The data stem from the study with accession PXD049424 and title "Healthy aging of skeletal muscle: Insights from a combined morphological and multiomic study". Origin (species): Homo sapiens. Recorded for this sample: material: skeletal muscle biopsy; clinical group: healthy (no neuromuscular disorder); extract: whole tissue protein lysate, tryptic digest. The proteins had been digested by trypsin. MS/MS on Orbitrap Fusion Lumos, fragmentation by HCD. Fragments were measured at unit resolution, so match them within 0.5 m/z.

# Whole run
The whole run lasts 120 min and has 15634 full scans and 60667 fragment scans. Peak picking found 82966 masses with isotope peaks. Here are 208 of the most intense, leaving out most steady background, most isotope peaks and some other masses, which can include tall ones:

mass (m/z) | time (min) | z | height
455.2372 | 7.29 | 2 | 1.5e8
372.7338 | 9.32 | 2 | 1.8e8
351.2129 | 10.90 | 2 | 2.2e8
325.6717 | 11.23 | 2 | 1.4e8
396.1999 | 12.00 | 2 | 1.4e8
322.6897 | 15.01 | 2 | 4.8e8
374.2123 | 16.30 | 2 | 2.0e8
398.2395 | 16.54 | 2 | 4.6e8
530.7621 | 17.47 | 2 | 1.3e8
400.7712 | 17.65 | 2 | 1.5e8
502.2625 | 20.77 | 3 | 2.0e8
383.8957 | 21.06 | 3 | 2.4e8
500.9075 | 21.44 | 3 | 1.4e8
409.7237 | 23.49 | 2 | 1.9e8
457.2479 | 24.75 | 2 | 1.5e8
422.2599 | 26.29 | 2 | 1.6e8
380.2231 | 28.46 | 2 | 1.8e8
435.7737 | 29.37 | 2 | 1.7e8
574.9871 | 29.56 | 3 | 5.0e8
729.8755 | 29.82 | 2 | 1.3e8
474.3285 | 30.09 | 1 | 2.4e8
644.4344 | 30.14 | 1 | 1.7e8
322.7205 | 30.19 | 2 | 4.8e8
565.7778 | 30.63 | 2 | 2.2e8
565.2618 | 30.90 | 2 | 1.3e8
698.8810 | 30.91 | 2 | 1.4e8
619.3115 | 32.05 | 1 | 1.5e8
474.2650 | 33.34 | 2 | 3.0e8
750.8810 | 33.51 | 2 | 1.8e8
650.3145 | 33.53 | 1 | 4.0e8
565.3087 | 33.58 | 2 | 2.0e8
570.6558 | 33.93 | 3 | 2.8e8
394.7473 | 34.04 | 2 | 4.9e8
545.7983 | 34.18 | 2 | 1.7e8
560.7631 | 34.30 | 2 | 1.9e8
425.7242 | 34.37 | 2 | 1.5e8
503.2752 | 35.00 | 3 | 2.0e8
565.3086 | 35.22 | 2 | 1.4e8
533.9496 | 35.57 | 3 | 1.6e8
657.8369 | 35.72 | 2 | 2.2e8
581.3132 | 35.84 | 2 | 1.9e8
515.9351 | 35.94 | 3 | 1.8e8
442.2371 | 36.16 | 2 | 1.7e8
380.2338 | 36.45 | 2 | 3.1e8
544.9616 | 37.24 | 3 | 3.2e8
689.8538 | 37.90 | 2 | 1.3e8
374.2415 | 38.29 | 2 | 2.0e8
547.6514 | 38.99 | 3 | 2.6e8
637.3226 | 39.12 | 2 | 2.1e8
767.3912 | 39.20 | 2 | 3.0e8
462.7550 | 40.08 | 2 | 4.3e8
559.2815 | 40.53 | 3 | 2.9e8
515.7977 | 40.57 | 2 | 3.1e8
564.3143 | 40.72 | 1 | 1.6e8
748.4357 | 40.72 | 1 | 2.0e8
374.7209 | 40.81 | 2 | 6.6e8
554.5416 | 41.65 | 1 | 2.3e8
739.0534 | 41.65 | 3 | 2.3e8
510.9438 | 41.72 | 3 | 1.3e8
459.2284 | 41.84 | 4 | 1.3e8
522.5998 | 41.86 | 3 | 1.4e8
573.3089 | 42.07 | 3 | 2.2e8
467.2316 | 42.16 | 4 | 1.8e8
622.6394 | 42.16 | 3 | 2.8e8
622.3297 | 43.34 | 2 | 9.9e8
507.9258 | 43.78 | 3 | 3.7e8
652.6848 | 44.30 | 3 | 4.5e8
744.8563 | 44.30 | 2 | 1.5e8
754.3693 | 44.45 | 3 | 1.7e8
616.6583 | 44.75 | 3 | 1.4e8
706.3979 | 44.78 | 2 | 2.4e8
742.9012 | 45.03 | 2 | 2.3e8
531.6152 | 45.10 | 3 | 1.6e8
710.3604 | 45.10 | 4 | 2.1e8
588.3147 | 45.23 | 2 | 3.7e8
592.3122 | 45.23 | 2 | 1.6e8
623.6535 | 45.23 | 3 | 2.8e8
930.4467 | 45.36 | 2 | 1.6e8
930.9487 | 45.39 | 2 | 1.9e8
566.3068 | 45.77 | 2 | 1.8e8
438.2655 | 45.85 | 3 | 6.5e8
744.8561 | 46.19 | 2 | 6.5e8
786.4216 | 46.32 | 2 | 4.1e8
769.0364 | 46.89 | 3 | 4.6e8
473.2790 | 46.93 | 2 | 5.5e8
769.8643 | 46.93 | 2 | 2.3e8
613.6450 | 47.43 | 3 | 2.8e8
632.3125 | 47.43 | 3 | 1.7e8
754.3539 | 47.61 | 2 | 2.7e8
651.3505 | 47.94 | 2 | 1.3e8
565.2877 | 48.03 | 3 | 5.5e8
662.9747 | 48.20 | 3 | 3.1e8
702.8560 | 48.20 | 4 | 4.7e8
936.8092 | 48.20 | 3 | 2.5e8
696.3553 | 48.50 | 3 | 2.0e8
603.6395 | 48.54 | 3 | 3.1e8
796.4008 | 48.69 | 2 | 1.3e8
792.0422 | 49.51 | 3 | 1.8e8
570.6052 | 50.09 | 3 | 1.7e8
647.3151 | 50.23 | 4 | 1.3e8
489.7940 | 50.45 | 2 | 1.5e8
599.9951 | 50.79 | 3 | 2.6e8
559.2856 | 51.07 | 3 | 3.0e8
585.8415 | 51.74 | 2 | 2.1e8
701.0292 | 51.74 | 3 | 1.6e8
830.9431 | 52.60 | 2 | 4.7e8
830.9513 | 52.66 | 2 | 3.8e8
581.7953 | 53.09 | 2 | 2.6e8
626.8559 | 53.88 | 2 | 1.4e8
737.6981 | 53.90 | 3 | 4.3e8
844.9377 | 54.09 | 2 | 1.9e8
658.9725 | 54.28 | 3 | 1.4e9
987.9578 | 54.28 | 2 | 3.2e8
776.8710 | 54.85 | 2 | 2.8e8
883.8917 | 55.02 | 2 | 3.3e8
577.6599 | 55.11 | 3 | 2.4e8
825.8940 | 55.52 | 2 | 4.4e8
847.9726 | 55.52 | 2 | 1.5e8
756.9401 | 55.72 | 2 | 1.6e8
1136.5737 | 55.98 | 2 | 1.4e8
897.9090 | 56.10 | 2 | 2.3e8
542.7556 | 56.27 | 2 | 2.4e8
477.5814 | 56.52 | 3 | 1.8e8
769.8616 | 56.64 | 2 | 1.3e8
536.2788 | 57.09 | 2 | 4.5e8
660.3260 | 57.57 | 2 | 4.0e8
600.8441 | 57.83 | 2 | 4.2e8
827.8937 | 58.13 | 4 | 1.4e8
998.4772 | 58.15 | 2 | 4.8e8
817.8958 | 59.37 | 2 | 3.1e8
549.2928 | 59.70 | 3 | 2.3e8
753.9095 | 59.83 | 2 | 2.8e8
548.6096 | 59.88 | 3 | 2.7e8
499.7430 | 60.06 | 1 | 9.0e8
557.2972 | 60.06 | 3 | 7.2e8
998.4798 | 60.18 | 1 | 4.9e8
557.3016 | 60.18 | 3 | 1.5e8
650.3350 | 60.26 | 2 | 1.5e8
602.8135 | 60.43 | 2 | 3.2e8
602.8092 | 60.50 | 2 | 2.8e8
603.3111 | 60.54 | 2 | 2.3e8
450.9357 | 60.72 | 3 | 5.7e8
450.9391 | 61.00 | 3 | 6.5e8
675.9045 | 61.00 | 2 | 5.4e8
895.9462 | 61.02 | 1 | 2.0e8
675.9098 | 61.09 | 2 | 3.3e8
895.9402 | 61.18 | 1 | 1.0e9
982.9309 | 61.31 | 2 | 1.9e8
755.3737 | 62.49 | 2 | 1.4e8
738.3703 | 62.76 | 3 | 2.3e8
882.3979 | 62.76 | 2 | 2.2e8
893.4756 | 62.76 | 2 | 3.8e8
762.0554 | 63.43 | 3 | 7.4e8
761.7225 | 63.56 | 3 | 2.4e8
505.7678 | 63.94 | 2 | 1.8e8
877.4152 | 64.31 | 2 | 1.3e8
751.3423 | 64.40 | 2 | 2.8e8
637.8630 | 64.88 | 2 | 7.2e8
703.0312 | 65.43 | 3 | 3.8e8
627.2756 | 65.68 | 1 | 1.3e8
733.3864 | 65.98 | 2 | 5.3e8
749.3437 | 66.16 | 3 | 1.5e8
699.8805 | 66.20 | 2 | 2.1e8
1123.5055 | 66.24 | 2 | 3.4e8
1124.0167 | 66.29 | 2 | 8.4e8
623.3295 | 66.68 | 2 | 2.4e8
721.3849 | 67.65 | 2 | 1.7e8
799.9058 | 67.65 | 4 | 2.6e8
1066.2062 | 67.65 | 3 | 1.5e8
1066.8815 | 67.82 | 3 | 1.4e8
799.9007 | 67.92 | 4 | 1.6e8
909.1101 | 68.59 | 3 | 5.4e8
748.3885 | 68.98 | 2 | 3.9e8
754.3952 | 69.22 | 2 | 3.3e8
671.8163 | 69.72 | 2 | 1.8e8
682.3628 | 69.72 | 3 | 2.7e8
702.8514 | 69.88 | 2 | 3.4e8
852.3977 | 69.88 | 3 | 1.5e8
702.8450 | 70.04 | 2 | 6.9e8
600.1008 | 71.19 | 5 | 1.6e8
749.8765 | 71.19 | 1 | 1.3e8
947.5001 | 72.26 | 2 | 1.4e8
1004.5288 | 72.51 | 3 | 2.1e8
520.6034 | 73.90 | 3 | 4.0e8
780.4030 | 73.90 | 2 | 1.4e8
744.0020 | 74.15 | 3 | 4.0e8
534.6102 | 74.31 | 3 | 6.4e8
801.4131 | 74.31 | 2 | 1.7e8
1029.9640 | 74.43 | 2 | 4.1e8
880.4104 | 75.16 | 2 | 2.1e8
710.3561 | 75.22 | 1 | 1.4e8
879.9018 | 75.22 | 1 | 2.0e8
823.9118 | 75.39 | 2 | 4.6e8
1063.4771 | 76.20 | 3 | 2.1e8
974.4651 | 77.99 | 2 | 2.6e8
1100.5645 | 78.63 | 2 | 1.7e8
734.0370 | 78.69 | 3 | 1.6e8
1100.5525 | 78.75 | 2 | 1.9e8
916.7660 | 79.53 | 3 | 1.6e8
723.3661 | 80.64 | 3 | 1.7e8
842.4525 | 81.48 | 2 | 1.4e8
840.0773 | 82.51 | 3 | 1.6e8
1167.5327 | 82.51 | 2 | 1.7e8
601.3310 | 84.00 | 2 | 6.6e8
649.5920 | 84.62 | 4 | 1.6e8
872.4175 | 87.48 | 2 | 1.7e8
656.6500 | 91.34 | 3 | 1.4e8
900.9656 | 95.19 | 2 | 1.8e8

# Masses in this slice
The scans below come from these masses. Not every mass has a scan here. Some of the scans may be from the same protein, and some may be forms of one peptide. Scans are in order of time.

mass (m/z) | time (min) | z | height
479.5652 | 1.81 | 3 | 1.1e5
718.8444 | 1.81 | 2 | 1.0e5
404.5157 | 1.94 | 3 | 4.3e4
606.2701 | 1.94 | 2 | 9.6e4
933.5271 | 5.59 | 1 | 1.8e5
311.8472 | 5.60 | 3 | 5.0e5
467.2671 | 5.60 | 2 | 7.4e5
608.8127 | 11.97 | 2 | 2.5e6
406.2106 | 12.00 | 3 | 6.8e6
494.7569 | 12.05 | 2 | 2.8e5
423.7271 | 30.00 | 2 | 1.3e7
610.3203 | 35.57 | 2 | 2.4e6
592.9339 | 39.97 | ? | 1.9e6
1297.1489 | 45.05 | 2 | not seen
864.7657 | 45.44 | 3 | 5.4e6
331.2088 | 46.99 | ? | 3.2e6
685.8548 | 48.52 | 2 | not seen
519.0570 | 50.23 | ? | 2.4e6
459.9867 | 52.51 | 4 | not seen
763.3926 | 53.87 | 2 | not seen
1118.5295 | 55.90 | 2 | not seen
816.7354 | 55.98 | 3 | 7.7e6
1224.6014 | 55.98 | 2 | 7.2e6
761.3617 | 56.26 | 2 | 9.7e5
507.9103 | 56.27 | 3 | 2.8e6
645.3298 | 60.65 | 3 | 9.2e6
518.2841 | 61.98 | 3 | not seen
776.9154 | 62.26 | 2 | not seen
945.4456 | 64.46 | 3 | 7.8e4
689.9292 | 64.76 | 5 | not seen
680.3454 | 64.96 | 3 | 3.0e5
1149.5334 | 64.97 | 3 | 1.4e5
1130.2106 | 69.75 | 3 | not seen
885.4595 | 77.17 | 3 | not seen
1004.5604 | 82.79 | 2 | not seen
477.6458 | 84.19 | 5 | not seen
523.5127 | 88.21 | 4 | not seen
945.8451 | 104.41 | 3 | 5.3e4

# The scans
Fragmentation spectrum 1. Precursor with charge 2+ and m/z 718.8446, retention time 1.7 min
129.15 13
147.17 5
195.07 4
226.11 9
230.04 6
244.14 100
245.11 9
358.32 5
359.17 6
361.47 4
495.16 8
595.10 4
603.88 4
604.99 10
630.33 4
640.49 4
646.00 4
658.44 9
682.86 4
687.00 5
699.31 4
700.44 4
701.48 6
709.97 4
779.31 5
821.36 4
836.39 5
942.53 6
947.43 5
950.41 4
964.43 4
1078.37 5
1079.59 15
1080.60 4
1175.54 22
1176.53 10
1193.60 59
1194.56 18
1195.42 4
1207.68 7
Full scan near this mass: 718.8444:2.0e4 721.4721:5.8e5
Annotation: y1 147.17 | y2 244.14 | y3 359.17 | y6 779.31 | y7 942.53 | y8 1079.59 | y9 1207.68 | b2 230.04 | b3 358.32 | b4 495.16 | b5 658.44 | b6 821.36 | b7 950.41 | b8 1078.37 | b9 1193.60 | y1-18 129.15 | y2-18 226.11 | b5-18 640.49 | b9-18 1175.54 | a5 630.33 | p-18^2+ 709.97 | y8 iso1 1080.60 | b9 iso1 1194.56
Top candidate: TQQHYYEKDPK
Match confidence: 0.99
Protein: Glycogen phosphorylase, muscle form (PYGM, P11217)

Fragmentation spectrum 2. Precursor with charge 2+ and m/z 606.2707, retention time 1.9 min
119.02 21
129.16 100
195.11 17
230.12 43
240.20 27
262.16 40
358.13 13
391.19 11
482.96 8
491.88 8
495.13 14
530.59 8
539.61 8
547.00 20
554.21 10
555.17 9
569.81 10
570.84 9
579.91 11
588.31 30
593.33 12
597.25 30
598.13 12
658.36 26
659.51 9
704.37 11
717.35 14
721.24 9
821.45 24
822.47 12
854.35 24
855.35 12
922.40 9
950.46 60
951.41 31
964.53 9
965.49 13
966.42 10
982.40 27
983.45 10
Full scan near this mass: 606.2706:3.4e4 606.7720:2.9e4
Relative to scan 1, the neutral mass is about 225.15 Da lighter. Recurring here: that scan's b2, b3, b4, b5, b6 and b7. Moved by the same mass: scan 1's y6 to 554.21 (y4 here), y7 to 717.35 (y5 here), y8 to 854.35 (y6 here), y9 to 982.40 (y7 here).
Annotation: y2 262.16 | y3 391.19 | y4 554.21 | y5 717.35 | y6 854.35 | y7 982.40 | y7^2+ 491.88 | b2 230.12 | b3 358.13 | b4 495.13 | b5 658.36 | b6 821.45 | b7 950.46 | b8^2+ 539.61 | a7 922.40 | p-18^2+ 597.25 | b5 iso1 659.51 | b6 iso1 822.47 | y6 iso1 855.35 | b7 iso1 951.41 | y7 iso1 983.45
Top candidate: TQQHYYEKD
Match confidence: 0.99
Protein: Glycogen phosphorylase, muscle form (PYGM, P11217)

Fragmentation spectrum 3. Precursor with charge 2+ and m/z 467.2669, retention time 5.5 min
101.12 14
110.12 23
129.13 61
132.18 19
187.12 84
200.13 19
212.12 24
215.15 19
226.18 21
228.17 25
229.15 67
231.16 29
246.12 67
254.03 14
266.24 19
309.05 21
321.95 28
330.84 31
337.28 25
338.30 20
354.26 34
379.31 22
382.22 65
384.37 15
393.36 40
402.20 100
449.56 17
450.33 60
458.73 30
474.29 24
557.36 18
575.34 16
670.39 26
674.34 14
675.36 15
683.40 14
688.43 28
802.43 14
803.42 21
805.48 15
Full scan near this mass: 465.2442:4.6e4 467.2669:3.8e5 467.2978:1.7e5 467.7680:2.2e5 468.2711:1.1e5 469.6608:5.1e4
Annotation: y1 132.18 | y2 246.12 | y7 805.48 | b2 266.24 | b3 337.28 | b4 474.29 | b5 575.34 | b6 688.43 | b7 802.43 | y2-18 228.17 | b5-18 557.36 | b6-18 670.39 | a1 101.12 | a3 309.05 | imm. H 110.12
Top candidate: KHAHTINL
Match confidence: 0.99
Protein: LIM domain-binding protein 3 (LDB3, O75112)

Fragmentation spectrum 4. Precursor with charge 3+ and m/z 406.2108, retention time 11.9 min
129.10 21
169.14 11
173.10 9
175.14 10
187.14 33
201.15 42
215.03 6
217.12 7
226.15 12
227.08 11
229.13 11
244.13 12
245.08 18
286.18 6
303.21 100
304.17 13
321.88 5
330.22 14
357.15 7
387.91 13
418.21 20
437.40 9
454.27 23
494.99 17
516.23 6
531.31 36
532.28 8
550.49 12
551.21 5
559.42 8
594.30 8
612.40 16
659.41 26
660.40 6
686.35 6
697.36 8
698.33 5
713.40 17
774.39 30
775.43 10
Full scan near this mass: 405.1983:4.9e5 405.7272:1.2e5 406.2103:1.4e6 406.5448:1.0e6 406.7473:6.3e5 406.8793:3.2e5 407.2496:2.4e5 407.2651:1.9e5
Annotation: y1 175.14 | y2 303.21 | y3 418.21 | y4 531.31 | y5 659.41 | y6 774.39 | y6^2+ 387.91 | y7^2+ 437.40 | y8^2+ 494.99 | y9^2+ 559.42 | b2 229.13 | b6 686.35 | y9-18^2+ 550.49 | a2 201.15 | y5^2+ or y8^3+ 330.22 | y4 iso1 532.28 | y5 iso1 660.40 | y6 iso1 775.43
Top candidate: VEDVDKLDQR
Match confidence: 0.99
Protein: Glycogen phosphorylase, muscle form (PYGM, P11217)

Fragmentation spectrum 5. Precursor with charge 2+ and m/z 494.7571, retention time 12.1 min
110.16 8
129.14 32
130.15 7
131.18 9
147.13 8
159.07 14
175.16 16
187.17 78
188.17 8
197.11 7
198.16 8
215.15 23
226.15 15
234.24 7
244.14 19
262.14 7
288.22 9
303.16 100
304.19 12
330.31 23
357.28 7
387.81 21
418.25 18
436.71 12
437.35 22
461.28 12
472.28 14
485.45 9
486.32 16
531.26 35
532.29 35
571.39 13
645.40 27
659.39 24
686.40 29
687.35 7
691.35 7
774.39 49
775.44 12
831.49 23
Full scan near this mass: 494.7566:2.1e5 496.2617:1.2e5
Compared with scan 4, the neutral mass is about 228.11 Da lighter. Recurring here: that scan's y1, y2, y3, y4, y5, y6, y6^2+ and y7^2+.
Annotation: y1 175.16 | y2 303.16 | y3 418.25 | y4 531.26 | y5 659.39 | y6 774.39 | y6^2+ 387.81 | y7^2+ 437.35 | b2 215.15 | b5 571.39 | b6 686.40 | b2-18 197.11 | b2-17 198.16 | a2 187.17 | b3 or y5^2+ 330.31 | b6 iso1 687.35 | y6 iso1 775.44
Top candidate: DVDKLDQR
Match confidence: 0.99
Protein: Glycogen phosphorylase, muscle form (PYGM, P11217)

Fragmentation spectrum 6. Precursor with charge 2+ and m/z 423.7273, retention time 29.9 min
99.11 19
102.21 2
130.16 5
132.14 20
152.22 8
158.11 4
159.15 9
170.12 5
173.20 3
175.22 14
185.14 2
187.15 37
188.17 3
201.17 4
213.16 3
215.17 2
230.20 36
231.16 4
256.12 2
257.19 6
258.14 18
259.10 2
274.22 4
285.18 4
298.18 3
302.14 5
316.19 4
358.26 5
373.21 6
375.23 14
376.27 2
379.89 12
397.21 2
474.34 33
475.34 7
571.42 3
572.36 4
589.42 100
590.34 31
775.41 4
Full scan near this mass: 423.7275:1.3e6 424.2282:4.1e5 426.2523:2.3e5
Annotation: y1 175.22 | y2 274.22 | y3 375.23 | y4 474.34 | y5 589.42 | y6 775.41 | b2 258.14 | b3 373.21 | y1-17 158.11 | y2-18 256.12 | y2-17 257.19 | y3-17 358.26 | y5-18 571.42 | y5-17 572.36 | a2 230.20 | imm. W 159.15 | y3 iso1 376.27 | y4 iso1 475.34 | y5 iso1 590.34
Top candidate: AWDVTVR
Match confidence: 0.99
Protein: Glycogen phosphorylase, muscle form (PYGM, P11217)

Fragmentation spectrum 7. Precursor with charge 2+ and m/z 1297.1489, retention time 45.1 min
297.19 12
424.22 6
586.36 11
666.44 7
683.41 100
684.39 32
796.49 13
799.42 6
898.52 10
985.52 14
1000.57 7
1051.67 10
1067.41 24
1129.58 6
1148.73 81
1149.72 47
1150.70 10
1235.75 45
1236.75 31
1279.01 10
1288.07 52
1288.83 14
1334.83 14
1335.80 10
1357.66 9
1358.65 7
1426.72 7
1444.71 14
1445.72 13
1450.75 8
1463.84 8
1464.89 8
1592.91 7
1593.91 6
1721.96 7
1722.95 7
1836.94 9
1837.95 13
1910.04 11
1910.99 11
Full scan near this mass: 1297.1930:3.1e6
Annotation: y6 586.36 | y7 683.41 | y8 796.49 | y11 1051.67 | y12 1148.73 | y13 1235.75 | y14 1334.83 | y15 1463.84 | y16 1592.91 | y17 1721.96 | y18 1836.94 | y21^2+ 1067.41 | b10 1000.57 | b11 1129.58 | b13 1357.66 | b14 1444.71 | b19 1910.04 | y7-17 666.44 | b14-18 1426.72 | p-18^2+ 1288.07 | y7 iso1 684.39 | y12 iso1 1149.72 | y13 iso1 1236.75 | y14 iso1 1335.80 | b13 iso1 1358.65 | b14 iso1 1445.72 | y15 iso1 1464.89 | y16 iso1 1593.91 | y17 iso1 1722.95 | b19 iso1 1910.99
Top candidate: EAGTTPAKDEEEVSPPSALPPGLGSR as its M+1 isotope
Match confidence: 0.90
Protein: Isoform 4 of Myosin-binding protein C, slow-type (MYBPC1, Q00872-4) (or a close relative)

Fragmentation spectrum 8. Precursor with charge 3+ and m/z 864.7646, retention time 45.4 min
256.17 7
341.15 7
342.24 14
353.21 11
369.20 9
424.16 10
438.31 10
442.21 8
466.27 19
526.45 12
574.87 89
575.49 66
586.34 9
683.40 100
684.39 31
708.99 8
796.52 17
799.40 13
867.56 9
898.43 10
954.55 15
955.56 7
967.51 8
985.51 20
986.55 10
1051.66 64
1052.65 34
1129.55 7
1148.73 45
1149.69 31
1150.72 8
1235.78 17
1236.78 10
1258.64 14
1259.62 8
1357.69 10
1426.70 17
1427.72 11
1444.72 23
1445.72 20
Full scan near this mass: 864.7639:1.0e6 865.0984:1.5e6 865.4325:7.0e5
Annotation: y6 586.34 | y7 683.40 | y8 796.52 | y9 867.56 | y10 954.55 | y11 1051.66 | y11^2+ 526.45 | y12 1148.73 | y12^2+ 574.87 | y13 1235.78 | b11 1129.55 | b12 1258.64 | b13 1357.69 | b14 1444.72 | b4-18 341.15 | b5-18 442.21 | b14-18 1426.70 | y7^2+ or b4-17 342.24 | y7 iso1 684.39 | y12 iso1 1149.69 | y13 iso1 1236.78 | b12 iso1 1259.62 | b14-18 iso1 1427.72 | b14 iso1 1445.72
Top candidate: EAGTTPAKDEEEVSPPSALPPGLGSR
Match confidence: 0.90
Protein: Isoform 4 of Myosin-binding protein C, slow-type (MYBPC1, Q00872-4) (or a close relative)

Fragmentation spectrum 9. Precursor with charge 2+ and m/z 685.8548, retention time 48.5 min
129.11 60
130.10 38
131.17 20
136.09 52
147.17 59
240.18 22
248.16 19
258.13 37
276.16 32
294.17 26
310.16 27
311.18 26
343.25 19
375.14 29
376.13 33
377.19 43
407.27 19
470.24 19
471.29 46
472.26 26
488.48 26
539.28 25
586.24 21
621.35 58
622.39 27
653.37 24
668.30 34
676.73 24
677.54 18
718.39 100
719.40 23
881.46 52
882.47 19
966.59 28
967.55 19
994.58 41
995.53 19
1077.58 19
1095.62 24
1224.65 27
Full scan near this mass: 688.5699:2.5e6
Annotation: y1 147.17 | y2 276.16 | y3 377.19 | y5 653.37 | b3 343.25 | b6 718.39 | b7 881.46 | b8 994.58 | b9 1095.62 | b10 1224.65 | b5-17 586.24 | b9-18 1077.58 | a1 129.11 | a8 966.59 | p-18^2+ 676.73 | imm. Y 136.09 | b6 iso1 719.40 | b7 iso1 882.47 | b8 iso1 995.53
Top candidate: RGELFDYLTEK
Match confidence: 0.99
Protein: Phosphorylase b kinase gamma catalytic chain, skeletal muscle/heart isoform (PHKG1, Q16816)

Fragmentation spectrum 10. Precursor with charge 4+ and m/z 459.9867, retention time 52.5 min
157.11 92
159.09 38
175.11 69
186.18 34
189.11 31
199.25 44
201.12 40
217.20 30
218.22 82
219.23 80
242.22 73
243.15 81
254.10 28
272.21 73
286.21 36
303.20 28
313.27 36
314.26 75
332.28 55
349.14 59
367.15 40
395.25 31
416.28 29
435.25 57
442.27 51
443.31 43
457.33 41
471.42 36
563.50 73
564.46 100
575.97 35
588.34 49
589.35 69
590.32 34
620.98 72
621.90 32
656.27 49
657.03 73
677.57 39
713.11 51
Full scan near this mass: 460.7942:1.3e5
Annotation: no ion series assigned
Top candidate: unassigned

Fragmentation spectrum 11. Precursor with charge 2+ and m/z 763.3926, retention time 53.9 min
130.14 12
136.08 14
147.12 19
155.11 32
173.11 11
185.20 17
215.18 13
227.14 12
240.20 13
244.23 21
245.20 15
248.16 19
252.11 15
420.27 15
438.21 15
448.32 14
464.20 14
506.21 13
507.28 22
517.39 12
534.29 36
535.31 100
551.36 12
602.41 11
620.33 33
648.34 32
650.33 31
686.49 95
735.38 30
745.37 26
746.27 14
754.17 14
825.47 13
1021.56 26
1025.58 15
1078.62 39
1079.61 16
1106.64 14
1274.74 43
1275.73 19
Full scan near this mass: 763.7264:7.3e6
Annotation: no ion series assigned
Top candidate: no peptide assigned

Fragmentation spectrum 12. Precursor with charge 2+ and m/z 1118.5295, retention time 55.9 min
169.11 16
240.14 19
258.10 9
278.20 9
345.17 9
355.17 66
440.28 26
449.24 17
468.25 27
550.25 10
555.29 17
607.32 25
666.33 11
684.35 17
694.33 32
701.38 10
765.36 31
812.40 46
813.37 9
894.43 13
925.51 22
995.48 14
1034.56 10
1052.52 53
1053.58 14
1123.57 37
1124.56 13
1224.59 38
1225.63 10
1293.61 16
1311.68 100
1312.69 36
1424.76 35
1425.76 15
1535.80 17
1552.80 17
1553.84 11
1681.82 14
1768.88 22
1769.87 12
Annotation: y2 278.20 | y4 449.24 | y5 550.25 | y6 607.32 | y7 694.33 | y8 765.36 | y9 894.43 | y11 1052.52 | y12 1123.57 | y13 1224.59 | y14 1311.68 | y15 1424.76 | y16 1552.80 | y17 1681.82 | y18 1768.88 | b2 169.11 | b3 240.14 | b4 355.17 | b5 468.25 | b6 555.29 | b7 684.35 | b8 812.40 | b9 925.51 | y14-18 1293.61 | y16-17 1535.80 | b7-18 666.33 | a5 440.28 | y10 or b10-17 995.48 | y21^2+ or y11-18 1034.56 | b8 iso1 813.37 | y11 iso1 1053.58 | y12 iso1 1124.56 | y13 iso1 1225.63 | y14 iso1 1312.69 | y15 iso1 1425.76 | y16 iso1 1553.84
Top candidate: PAADLSEQISTAGTEASGTGNMK
Match confidence: 0.99
Protein: Glycogen phosphorylase, muscle form (PYGM, P11217)

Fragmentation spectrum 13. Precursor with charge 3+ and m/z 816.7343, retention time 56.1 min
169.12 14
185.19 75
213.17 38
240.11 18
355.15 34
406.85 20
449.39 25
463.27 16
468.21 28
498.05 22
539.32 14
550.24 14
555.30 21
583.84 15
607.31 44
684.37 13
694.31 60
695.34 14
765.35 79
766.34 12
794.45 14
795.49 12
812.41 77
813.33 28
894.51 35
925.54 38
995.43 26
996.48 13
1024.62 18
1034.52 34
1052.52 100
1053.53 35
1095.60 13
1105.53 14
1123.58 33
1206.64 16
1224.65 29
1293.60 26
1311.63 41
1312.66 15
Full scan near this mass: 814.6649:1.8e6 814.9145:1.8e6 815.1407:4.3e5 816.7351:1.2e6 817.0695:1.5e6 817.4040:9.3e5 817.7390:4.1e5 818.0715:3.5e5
Against scan 12, the neutral mass is about 212.14 Da heavier. Recurring here: that scan's y5, y6, y7, y8, y9, y11, y12 and y14. Moved by the same mass: that scan's b8 to 1024.62 (b10 here).
Annotation: y4 449.39 | y5 550.24 | y6 607.31 | y7 694.31 | y8 765.35 | y9 894.51 | y10 995.43 | y11 1052.52 | y12 1123.58 | y14 1311.63 | y21^2+ 1034.52 | b2 213.17 | b10 1024.62 | y12-18 1105.53 | y14-18 1293.60 | a2 185.19 | a6 539.32 | b12 or y13 1224.65 | y7 iso1 695.34 | y8 iso1 766.34 | y10 iso1 996.48 | y11 iso1 1053.53 | y14 iso1 1312.66
Top candidate: VIPAADLSEQISTAGTEASGTGNMK
Match confidence: 0.99
Protein: Glycogen phosphorylase, muscle form (PYGM, P11217)

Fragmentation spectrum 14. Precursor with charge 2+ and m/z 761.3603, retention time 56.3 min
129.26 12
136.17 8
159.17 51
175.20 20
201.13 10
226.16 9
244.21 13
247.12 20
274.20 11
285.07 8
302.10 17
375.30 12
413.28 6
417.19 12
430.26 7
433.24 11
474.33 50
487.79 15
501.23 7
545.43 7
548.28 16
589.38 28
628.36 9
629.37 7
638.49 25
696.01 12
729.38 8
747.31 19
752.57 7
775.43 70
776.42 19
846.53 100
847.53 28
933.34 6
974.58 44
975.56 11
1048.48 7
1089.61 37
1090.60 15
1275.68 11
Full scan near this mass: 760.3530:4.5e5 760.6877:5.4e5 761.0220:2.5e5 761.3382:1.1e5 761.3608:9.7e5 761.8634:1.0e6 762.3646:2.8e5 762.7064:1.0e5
Compared with scan 6, the neutral mass is about 675.27 Da heavier. The peaks in common include scan 6's y1, y2, y3, y4, y5 and y6. Shifted by that mass: that scan's b2 to 933.34 (b7 here), b3 to 1048.48 (b8 here).
Annotation: y1 175.20 | y2 274.20 | y3 375.30 | y4 474.33 | y5 589.38 | y6 775.43 | y7 846.53 | y8 974.58 | y8^2+ 487.79 | y9 1089.61 | y9^2+ 545.43 | y10 1275.68 | y10^2+ 638.49 | y11^2+ 696.01 | b2 247.12 | b3 433.24 | b4 548.28 | b6 747.31 | b7 933.34 | b8 1048.48 | b6-18 729.38 | p-18^2+ 752.57 | imm. W 159.17 | y6 iso1 776.42 | y7 iso1 847.53 | y8 iso1 975.56 | y9 iso1 1090.60
Top candidate: MDWDKAWDVTVR
Match confidence: 0.99
Protein: Glycogen phosphorylase, muscle form (PYGM, P11217)

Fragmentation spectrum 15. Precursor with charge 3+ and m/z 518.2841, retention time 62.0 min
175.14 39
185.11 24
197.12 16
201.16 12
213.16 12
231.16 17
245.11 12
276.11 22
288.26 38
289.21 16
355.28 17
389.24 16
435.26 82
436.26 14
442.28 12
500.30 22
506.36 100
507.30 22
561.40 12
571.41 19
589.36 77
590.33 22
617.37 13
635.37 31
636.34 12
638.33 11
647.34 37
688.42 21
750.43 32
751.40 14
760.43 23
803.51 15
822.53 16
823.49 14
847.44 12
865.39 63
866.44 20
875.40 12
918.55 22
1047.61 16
Annotation: y1 175.14 | y2 288.26 | y3 435.26 | y4 506.36 | y5 635.37 | y6 750.43 | y7 865.39 | b3 355.28 | b4 442.28 | b5 589.36 | b6 688.42 | b7 803.51 | b8 918.55 | b9 1047.61 | y5-18 617.37 | y7-18 847.44 | y11-18^2+ 647.34 | b5-18 571.41 | a5 561.40 | y3 iso1 436.26 | y4 iso1 507.30 | b5 iso1 590.33 | y5 iso1 636.34 | y6 iso1 751.40 | y7 iso1 866.44
Top candidate: KLLSFVDDEAFIR
Match confidence: 0.99
Protein: Glycogen phosphorylase, muscle form (PYGM, P11217)

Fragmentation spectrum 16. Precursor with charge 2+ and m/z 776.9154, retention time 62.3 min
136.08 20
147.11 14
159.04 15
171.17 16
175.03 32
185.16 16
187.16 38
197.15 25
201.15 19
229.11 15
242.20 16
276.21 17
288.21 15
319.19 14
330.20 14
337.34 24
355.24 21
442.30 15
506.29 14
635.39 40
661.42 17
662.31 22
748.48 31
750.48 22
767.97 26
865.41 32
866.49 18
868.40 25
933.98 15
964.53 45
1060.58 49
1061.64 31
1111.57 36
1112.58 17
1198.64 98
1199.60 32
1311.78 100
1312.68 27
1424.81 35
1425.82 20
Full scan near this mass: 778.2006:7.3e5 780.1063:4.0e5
Same neutral mass as scan 15, at another charge and at about the same time. Shared peaks include scan 15's b3, b4, y1, y2, y4, y5, y6 and y7.
Annotation: y1 175.03 | y2 288.21 | y4 506.29 | y5 635.39 | y6 750.48 | y7 865.41 | y8 964.53 | y9 1111.57 | y10 1198.64 | y11 1311.78 | y12 1424.81 | b2 242.20 | b3 355.24 | b4 442.30 | b3-18 337.34 | p-18^2+ 767.97 | y7 iso1 866.49 | y9 iso1 1112.58 | y10 iso1 1199.60 | y11 iso1 1312.68 | y12 iso1 1425.82
Top candidate: KLLSFVDDEAFIR
Match confidence: 0.90
Protein: Glycogen phosphorylase, muscle form (PYGM, P11217)

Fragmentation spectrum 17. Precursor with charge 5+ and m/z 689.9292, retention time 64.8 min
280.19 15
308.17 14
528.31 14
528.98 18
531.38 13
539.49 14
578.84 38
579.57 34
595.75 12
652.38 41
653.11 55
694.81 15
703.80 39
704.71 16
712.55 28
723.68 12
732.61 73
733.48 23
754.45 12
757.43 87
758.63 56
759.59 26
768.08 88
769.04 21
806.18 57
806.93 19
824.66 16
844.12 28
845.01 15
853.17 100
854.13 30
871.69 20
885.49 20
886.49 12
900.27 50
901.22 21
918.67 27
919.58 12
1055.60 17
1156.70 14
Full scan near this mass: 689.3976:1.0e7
Annotation: y4 531.38 | y6 757.43 | y7 885.49 | y9 1055.60 | y9^2+ 528.31 | y10 1156.70 | y10^2+ 578.84 | y11^2+ 652.38 | y12^2+ 732.61 | y13^2+ 806.18 | y14^2+ 871.69 | y15^2+ 900.27 | b9^2+ 539.49 | b10^2+ 595.75 | b12^2+ 703.80 | b13^2+ 768.08 | b14^2+ 824.66 | b15^2+ 853.17 | b16^2+ 918.67 | b15-18^2+ 844.12 | y7 iso1 886.49
Top candidate: EGSTHNWQHITDQIGMFC(cam)FTGLKPEQVER
Match confidence: 0.99
Protein: Aspartate aminotransferase, mitochondrial (GOT2, P00505)

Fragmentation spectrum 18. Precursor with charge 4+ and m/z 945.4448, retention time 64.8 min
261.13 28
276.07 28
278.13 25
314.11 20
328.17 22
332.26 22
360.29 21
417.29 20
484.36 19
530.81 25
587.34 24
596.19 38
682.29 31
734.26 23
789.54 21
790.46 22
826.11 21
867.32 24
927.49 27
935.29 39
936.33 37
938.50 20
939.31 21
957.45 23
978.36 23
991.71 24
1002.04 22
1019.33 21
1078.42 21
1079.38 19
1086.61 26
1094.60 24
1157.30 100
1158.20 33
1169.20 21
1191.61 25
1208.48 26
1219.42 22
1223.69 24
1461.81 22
Annotation: no ion series assigned
Top candidate: unassigned

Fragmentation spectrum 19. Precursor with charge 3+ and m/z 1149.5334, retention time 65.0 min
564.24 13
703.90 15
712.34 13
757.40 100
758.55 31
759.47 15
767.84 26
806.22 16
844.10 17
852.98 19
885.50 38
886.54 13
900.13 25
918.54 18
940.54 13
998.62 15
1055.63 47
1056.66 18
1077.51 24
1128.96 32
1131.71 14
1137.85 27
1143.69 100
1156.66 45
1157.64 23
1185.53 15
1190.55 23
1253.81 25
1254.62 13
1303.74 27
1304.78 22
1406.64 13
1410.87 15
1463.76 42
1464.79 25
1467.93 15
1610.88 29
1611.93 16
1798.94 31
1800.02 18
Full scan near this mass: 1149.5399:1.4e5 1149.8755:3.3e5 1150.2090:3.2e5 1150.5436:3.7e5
Annotation: y6 757.40 | y7 885.50 | y8 998.62 | y9 1055.63 | y10 1156.66 | y11 1303.74 | y12 1463.76 | y13 1610.88 | y13^2+ 806.22 | y15 1798.94 | y15^2+ 900.13 | y19^2+ 1128.96 | y20^2+ 1185.53 | y21^2+ 1253.81 | y23^2+ 1410.87 | y24^2+ 1467.93 | b8 940.54 | b9 1077.51 | b10 1190.55 | b12 1406.64 | b12^2+ 703.90 | b13^2+ 767.84 | b15^2+ 852.98 | b16^2+ 918.54 | b15-18^2+ 844.10 | y6 iso1 758.55 | y7 iso1 886.54 | y9 iso1 1056.66 | y10 iso1 1157.64 | y11 iso1 1304.78 | y12 iso1 1464.79 | y13 iso1 1611.93 | y15 iso1 1800.02
Top candidate: EGSTHNWQHITDQIGMFC(cam)FTGLKPEQVER as its M+1 isotope
Match confidence: 0.40
Close rivals: EGSTHNWQHITDQ(deam)IGMFC(cam)FTGLKPEQVER, 0.25; EGSTHNWQHITDQIGMFC(cam)FTGLKPEQ(deam)VER, 0.05; something unlisted, 0.30
Protein: Aspartate aminotransferase, mitochondrial (GOT2, P00505), if the peptide is right

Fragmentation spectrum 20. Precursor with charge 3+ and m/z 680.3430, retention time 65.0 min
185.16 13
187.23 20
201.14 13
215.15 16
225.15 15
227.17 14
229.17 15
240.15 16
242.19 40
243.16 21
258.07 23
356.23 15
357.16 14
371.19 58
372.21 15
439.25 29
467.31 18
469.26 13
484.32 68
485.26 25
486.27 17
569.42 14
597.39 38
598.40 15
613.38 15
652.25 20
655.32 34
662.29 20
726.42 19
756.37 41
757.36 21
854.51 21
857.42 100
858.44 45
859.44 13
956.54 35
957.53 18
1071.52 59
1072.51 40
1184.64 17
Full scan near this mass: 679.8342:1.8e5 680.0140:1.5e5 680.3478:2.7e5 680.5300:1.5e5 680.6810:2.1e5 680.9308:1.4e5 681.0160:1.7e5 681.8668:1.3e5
Annotation: y3 439.25 | y5 655.32 | y6 756.37 | y7 857.42 | y8 956.54 | y9 1071.52 | y10 1184.64 | b2 242.19 | b3 371.19 | b5 597.39 | b6 726.42 | b7 854.51 | b2-17 225.15 | b4-17 467.31 | a5 569.42 | b4 or b8^2+ 484.32 | b3 iso1 372.21 | b5 iso1 598.40 | y6 iso1 757.36 | y7 iso1 858.44 | y8 iso1 957.53 | y9 iso1 1072.51
Top candidate: IQEIIEQLDVTTSEYEK as its M+1 isotope
Match confidence: 0.80
Close rivals: IQEIIEQ(deam)LDVTTSEYEK, 0.05
Protein: 60 kDa heat shock protein, mitochondrial (HSPD1, P10809)

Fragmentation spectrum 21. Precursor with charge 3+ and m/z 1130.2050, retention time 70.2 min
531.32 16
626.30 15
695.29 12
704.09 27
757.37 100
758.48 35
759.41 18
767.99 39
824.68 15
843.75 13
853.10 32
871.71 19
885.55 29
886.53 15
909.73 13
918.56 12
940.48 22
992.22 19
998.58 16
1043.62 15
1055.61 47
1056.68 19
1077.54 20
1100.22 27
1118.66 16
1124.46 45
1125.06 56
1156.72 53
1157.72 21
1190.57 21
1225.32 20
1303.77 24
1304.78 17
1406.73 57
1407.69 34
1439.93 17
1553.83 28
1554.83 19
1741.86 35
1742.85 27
Against scan 17, the neutral mass is about 57.02 Da lighter. Recurring here: that scan's b14^2+, b15^2+, b16^2+, y4, y6, y7, y9 and y10. Shifted by that mass, divided by the ion's charge: that scan's y15^2+ to 871.71.
Annotation: y4 531.32 | y6 757.37 | y7 885.55 | y8 998.58 | y9 1055.61 | y10 1156.72 | y11 1303.77 | y12 1406.73 | y13 1553.83 | y15 1741.86 | y15^2+ 871.71 | y19^2+ 1100.22 | y21^2+ 1225.32 | b6 626.30 | b8 940.48 | b9 1077.54 | b10 1190.57 | b13^2+ 767.99 | b14^2+ 824.68 | b15^2+ 853.10 | b16^2+ 918.56 | b18^2+ 1043.62 | b12^2+ or y12^2+ 704.09 | y17^2+ or b17^2+ 992.22 | p-18^3+ 1124.46 | y6 iso1 758.48 | y7 iso1 886.53 | y9 iso1 1056.68 | y10 iso1 1157.72 | y11 iso1 1304.78 | y12 iso1 1407.69 | y13 iso1 1554.83 | y15 iso1 1742.85
Top candidate: EGSTHNWQHITDQIGMFCFTGLKPEQVER
Match confidence: 0.99
Protein: Aspartate aminotransferase, mitochondrial (GOT2, P00505)

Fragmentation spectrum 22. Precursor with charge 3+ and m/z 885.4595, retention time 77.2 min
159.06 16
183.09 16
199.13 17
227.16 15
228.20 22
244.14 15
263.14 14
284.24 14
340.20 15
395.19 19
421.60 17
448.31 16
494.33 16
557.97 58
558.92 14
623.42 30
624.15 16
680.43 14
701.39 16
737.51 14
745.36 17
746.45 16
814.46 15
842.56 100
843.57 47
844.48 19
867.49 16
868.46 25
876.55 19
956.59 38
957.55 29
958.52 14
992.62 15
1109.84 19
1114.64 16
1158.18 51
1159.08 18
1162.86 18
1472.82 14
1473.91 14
Annotation: y4 448.31 | y7 745.36 | y8 842.56 | y9 956.59 | y15^2+ 876.55 | y19^2+ 1109.84 | y20^2+ 1158.18 | b2 227.16 | b3 340.20 | y15-18^2+ 867.49 | a2 199.13 | imm. W 159.06 | y8 iso1 843.57 | y9 iso1 957.55
Top candidate: EPLPPIQQHIWN(deam)MLNPPAEVTTK
Match confidence: 0.55
Close rivals: EPLPPIQQHIWNMLN(deam)PPAEVTTK, 0.20; EPLPPIQQ(deam)HIWNMLNPPAEVTTK, 0.05; something unlisted, 0.20
Protein: X-ray repair cross-complementing protein 5 (XRCC5, P13010), if the peptide is right

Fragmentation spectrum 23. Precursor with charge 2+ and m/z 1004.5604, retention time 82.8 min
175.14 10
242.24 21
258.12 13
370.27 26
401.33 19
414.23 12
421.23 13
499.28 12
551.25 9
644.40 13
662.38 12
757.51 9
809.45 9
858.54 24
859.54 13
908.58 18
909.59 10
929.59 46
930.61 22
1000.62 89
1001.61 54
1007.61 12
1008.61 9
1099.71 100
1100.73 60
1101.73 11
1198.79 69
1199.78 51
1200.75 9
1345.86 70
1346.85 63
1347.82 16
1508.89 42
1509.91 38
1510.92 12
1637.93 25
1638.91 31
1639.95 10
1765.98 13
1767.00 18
Annotation: y1 175.14 | y3 401.33 | y6 757.51 | y7 858.54 | y8 929.59 | y9 1000.62 | y10 1099.71 | y11 1198.79 | y12 1345.86 | y13 1508.89 | y14 1637.93 | y15 1765.98 | b2 242.24 | b3 370.27 | b4 499.28 | b5 662.38 | b6 809.45 | b7 908.58 | b8 1007.61 | y5 or b5-18 644.40 | y7 iso1 859.54 | b7 iso1 909.59 | y8 iso1 930.61 | y9 iso1 1001.61 | b8 iso1 1008.61 | y10 iso1 1100.73 | y11 iso1 1199.78 | y12 iso1 1346.85 | y13 iso1 1509.91 | y14 iso1 1638.91 | y15 iso1 1767.00
Top candidate: LKQEYFVVAATLQDIIR as its M+1 isotope
Match confidence: 0.65
Close rivals: LKQEYFVVAATLQ(deam)DIIR, 0.05; something unlisted, 0.30
Protein: Glycogen phosphorylase, muscle form (PYGM, P11217) (or a close relative), if the peptide is right

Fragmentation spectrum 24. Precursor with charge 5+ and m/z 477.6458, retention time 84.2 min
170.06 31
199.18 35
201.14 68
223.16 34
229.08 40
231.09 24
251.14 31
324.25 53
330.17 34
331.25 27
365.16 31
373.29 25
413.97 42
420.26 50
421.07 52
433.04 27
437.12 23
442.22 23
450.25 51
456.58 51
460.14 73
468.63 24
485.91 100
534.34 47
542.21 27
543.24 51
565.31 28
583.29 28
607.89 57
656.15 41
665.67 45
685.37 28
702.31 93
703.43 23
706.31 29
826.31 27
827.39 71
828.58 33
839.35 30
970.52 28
Annotation: y3 450.25 | y4 565.31 | y5 702.31 | y6 839.35 | y6^2+ 420.26 | y7 970.52 | y7^2+ 485.91 | y8^2+ 542.21 | y9^2+ 607.89 | b6^2+ 365.16 | y5-17 685.37 | b4-17 437.12 | b5-18 583.29 | b7-18 826.31 | y5 iso1 703.43
Top candidate: QPDLFKDIVNMLMHHDRFK
Match confidence: 0.90
Protein: Glycogen phosphorylase, muscle form (PYGM, P11217)

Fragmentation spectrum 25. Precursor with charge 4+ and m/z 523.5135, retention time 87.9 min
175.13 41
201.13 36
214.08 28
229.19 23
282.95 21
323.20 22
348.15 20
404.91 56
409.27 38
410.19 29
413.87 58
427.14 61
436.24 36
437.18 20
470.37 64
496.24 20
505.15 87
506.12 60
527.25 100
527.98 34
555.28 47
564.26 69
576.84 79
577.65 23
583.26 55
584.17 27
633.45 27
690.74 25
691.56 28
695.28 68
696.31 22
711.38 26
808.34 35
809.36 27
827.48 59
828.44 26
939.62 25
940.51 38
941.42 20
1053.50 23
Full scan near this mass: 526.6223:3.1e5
Annotation: y1 175.13 | y3 427.14 | y3^2+ 214.08 | y4 564.26 | y4^2+ 282.95 | y5 695.28 | y5^2+ 348.15 | y6 808.34 | y8 1053.50 | y8^2+ 527.25 | b7^2+ 413.87 | b8 939.62 | b8^2+ 470.37 | b3-18 323.20 | b4-18 436.24 | b5-18 583.26 | b6-18 711.38 | y9^2+ or b10^2+ 576.84 | y10^2+ or b11-18^2+ 633.45 | b5-18 iso1 584.17 | y5 iso1 696.31
Top candidate: QPDLFKD(-h2o)IVNMLMHHDR
Match confidence: 0.60
Close rivals: QPD(-h2o)LFKDIVNMLMHHDR, 0.25; something unlisted, 0.15
Protein: Glycogen phosphorylase, muscle form (PYGM, P11217)

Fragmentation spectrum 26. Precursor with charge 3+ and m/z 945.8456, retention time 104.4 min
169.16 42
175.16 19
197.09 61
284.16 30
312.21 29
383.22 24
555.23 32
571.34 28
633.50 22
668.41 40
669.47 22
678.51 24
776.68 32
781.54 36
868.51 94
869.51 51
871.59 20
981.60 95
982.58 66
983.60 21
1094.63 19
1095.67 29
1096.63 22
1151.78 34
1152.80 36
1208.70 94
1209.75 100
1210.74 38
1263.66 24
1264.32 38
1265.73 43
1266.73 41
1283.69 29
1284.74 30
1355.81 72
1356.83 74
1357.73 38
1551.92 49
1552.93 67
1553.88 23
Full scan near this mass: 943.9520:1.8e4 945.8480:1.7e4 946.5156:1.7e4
Annotation: y1 175.16 | y2 312.21 | y4 555.23 | y5 668.41 | y6 781.54 | y7 868.51 | y8 981.60 | y9 1094.63 | y10 1151.78 | y11 1208.70 | y12 1355.81 | y12^2+ 678.51 | y14 1551.92 | y14^2+ 776.68 | b2 197.09 | b11 1095.67 | b13 1283.69 | b13-18 1265.73 | a2 169.16 | b13-18^2+ or y18^3+ 633.50 | y5 iso1 669.47 | y7 iso1 869.51 | y8 iso1 982.58 | b11 iso1 1096.63 | b13-18 iso1 1266.73 | y12 iso1 1356.83
Top candidate: VPIPWVSGTSASTPVFGGILSLINEHR as its M+1 isotope
Match confidence: 0.85
Close rivals: something unlisted, 0.15
Protein: Tripeptidyl-peptidase 1 (TPP1, O14773)

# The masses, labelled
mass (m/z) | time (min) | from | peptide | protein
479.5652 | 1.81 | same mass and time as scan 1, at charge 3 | TQQHYYEKDPK | PYGM
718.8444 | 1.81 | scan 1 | TQQHYYEKDPK | PYGM
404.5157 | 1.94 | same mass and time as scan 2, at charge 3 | TQQHYYEKD | PYGM
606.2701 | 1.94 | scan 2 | TQQHYYEKD | PYGM
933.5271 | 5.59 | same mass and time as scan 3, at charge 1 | KHAHTINL | LDB3
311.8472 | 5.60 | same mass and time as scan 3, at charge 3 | KHAHTINL | LDB3
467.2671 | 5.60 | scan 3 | KHAHTINL | LDB3
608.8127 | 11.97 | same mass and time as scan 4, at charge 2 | VEDVDKLDQR | PYGM
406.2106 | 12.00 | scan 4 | VEDVDKLDQR | PYGM
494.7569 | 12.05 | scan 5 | DVDKLDQR | PYGM
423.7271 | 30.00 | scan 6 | AWDVTVR | PYGM
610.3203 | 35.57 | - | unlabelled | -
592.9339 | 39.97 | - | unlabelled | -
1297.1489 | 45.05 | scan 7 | EAGTTPAKDEEEVSPPSALPPGLGSR as its M+1 isotope | MYBPC1 (or a close relative)
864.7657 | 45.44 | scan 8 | EAGTTPAKDEEEVSPPSALPPGLGSR | MYBPC1 (or a close relative)
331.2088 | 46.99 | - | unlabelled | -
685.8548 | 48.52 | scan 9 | RGELFDYLTEK | PHKG1
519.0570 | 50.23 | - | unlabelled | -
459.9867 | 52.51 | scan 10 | unlabelled | -
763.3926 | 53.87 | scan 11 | unlabelled | -
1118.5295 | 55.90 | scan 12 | PAADLSEQISTAGTEASGTGNMK | PYGM
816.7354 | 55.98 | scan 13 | VIPAADLSEQISTAGTEASGTGNMK | PYGM
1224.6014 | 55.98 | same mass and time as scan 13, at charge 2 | VIPAADLSEQISTAGTEASGTGNMK | PYGM
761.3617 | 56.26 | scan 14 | MDWDKAWDVTVR | PYGM
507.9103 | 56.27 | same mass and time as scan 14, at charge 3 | MDWDKAWDVTVR | PYGM
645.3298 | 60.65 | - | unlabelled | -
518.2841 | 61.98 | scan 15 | KLLSFVDDEAFIR | PYGM
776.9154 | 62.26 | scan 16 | KLLSFVDDEAFIR | PYGM
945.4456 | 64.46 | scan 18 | unlabelled | -
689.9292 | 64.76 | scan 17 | EGSTHNWQHITDQIGMFC(cam)FTGLKPEQVER | GOT2
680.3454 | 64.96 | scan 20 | IQEIIEQLDVTTSEYEK as its M+1 isotope (modification uncertain) | HSPD1
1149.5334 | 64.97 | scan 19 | EGSTHNWQHITDQIGMFC(cam)FTGLKPEQVER as its M+1 isotope (only a guess) | GOT2, if the peptide is right
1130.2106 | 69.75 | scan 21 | EGSTHNWQHITDQIGMFCFTGLKPEQVER | GOT2
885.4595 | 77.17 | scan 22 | EPLPPIQQHIWN(deam)MLNPPAEVTTK (uncertain) | XRCC5, if the peptide is right
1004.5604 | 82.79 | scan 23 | LKQEYFVVAATLQDIIR as its M+1 isotope (uncertain) | PYGM (or a close relative), if the peptide is right
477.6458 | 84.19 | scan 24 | QPDLFKDIVNMLMHHDRFK | PYGM
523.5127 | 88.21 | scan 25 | QPDLFKD(-h2o)IVNMLMHHDR (site uncertain) | PYGM
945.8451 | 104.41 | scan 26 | VPIPWVSGTSASTPVFGGILSLINEHR as its M+1 isotope | TPP1

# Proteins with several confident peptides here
- Scans 1, 2, 4, 5, 6, 12, 13, 14, 15, 16, 24 and 25: 11 peptides of Glycogen phosphorylase, muscle form (PYGM, P11217). These scans cover residues 71-81, 360-371, 521-533, 657-681, 716-725 and 755-773 of its 842 residues. Scan 23 may belong here too.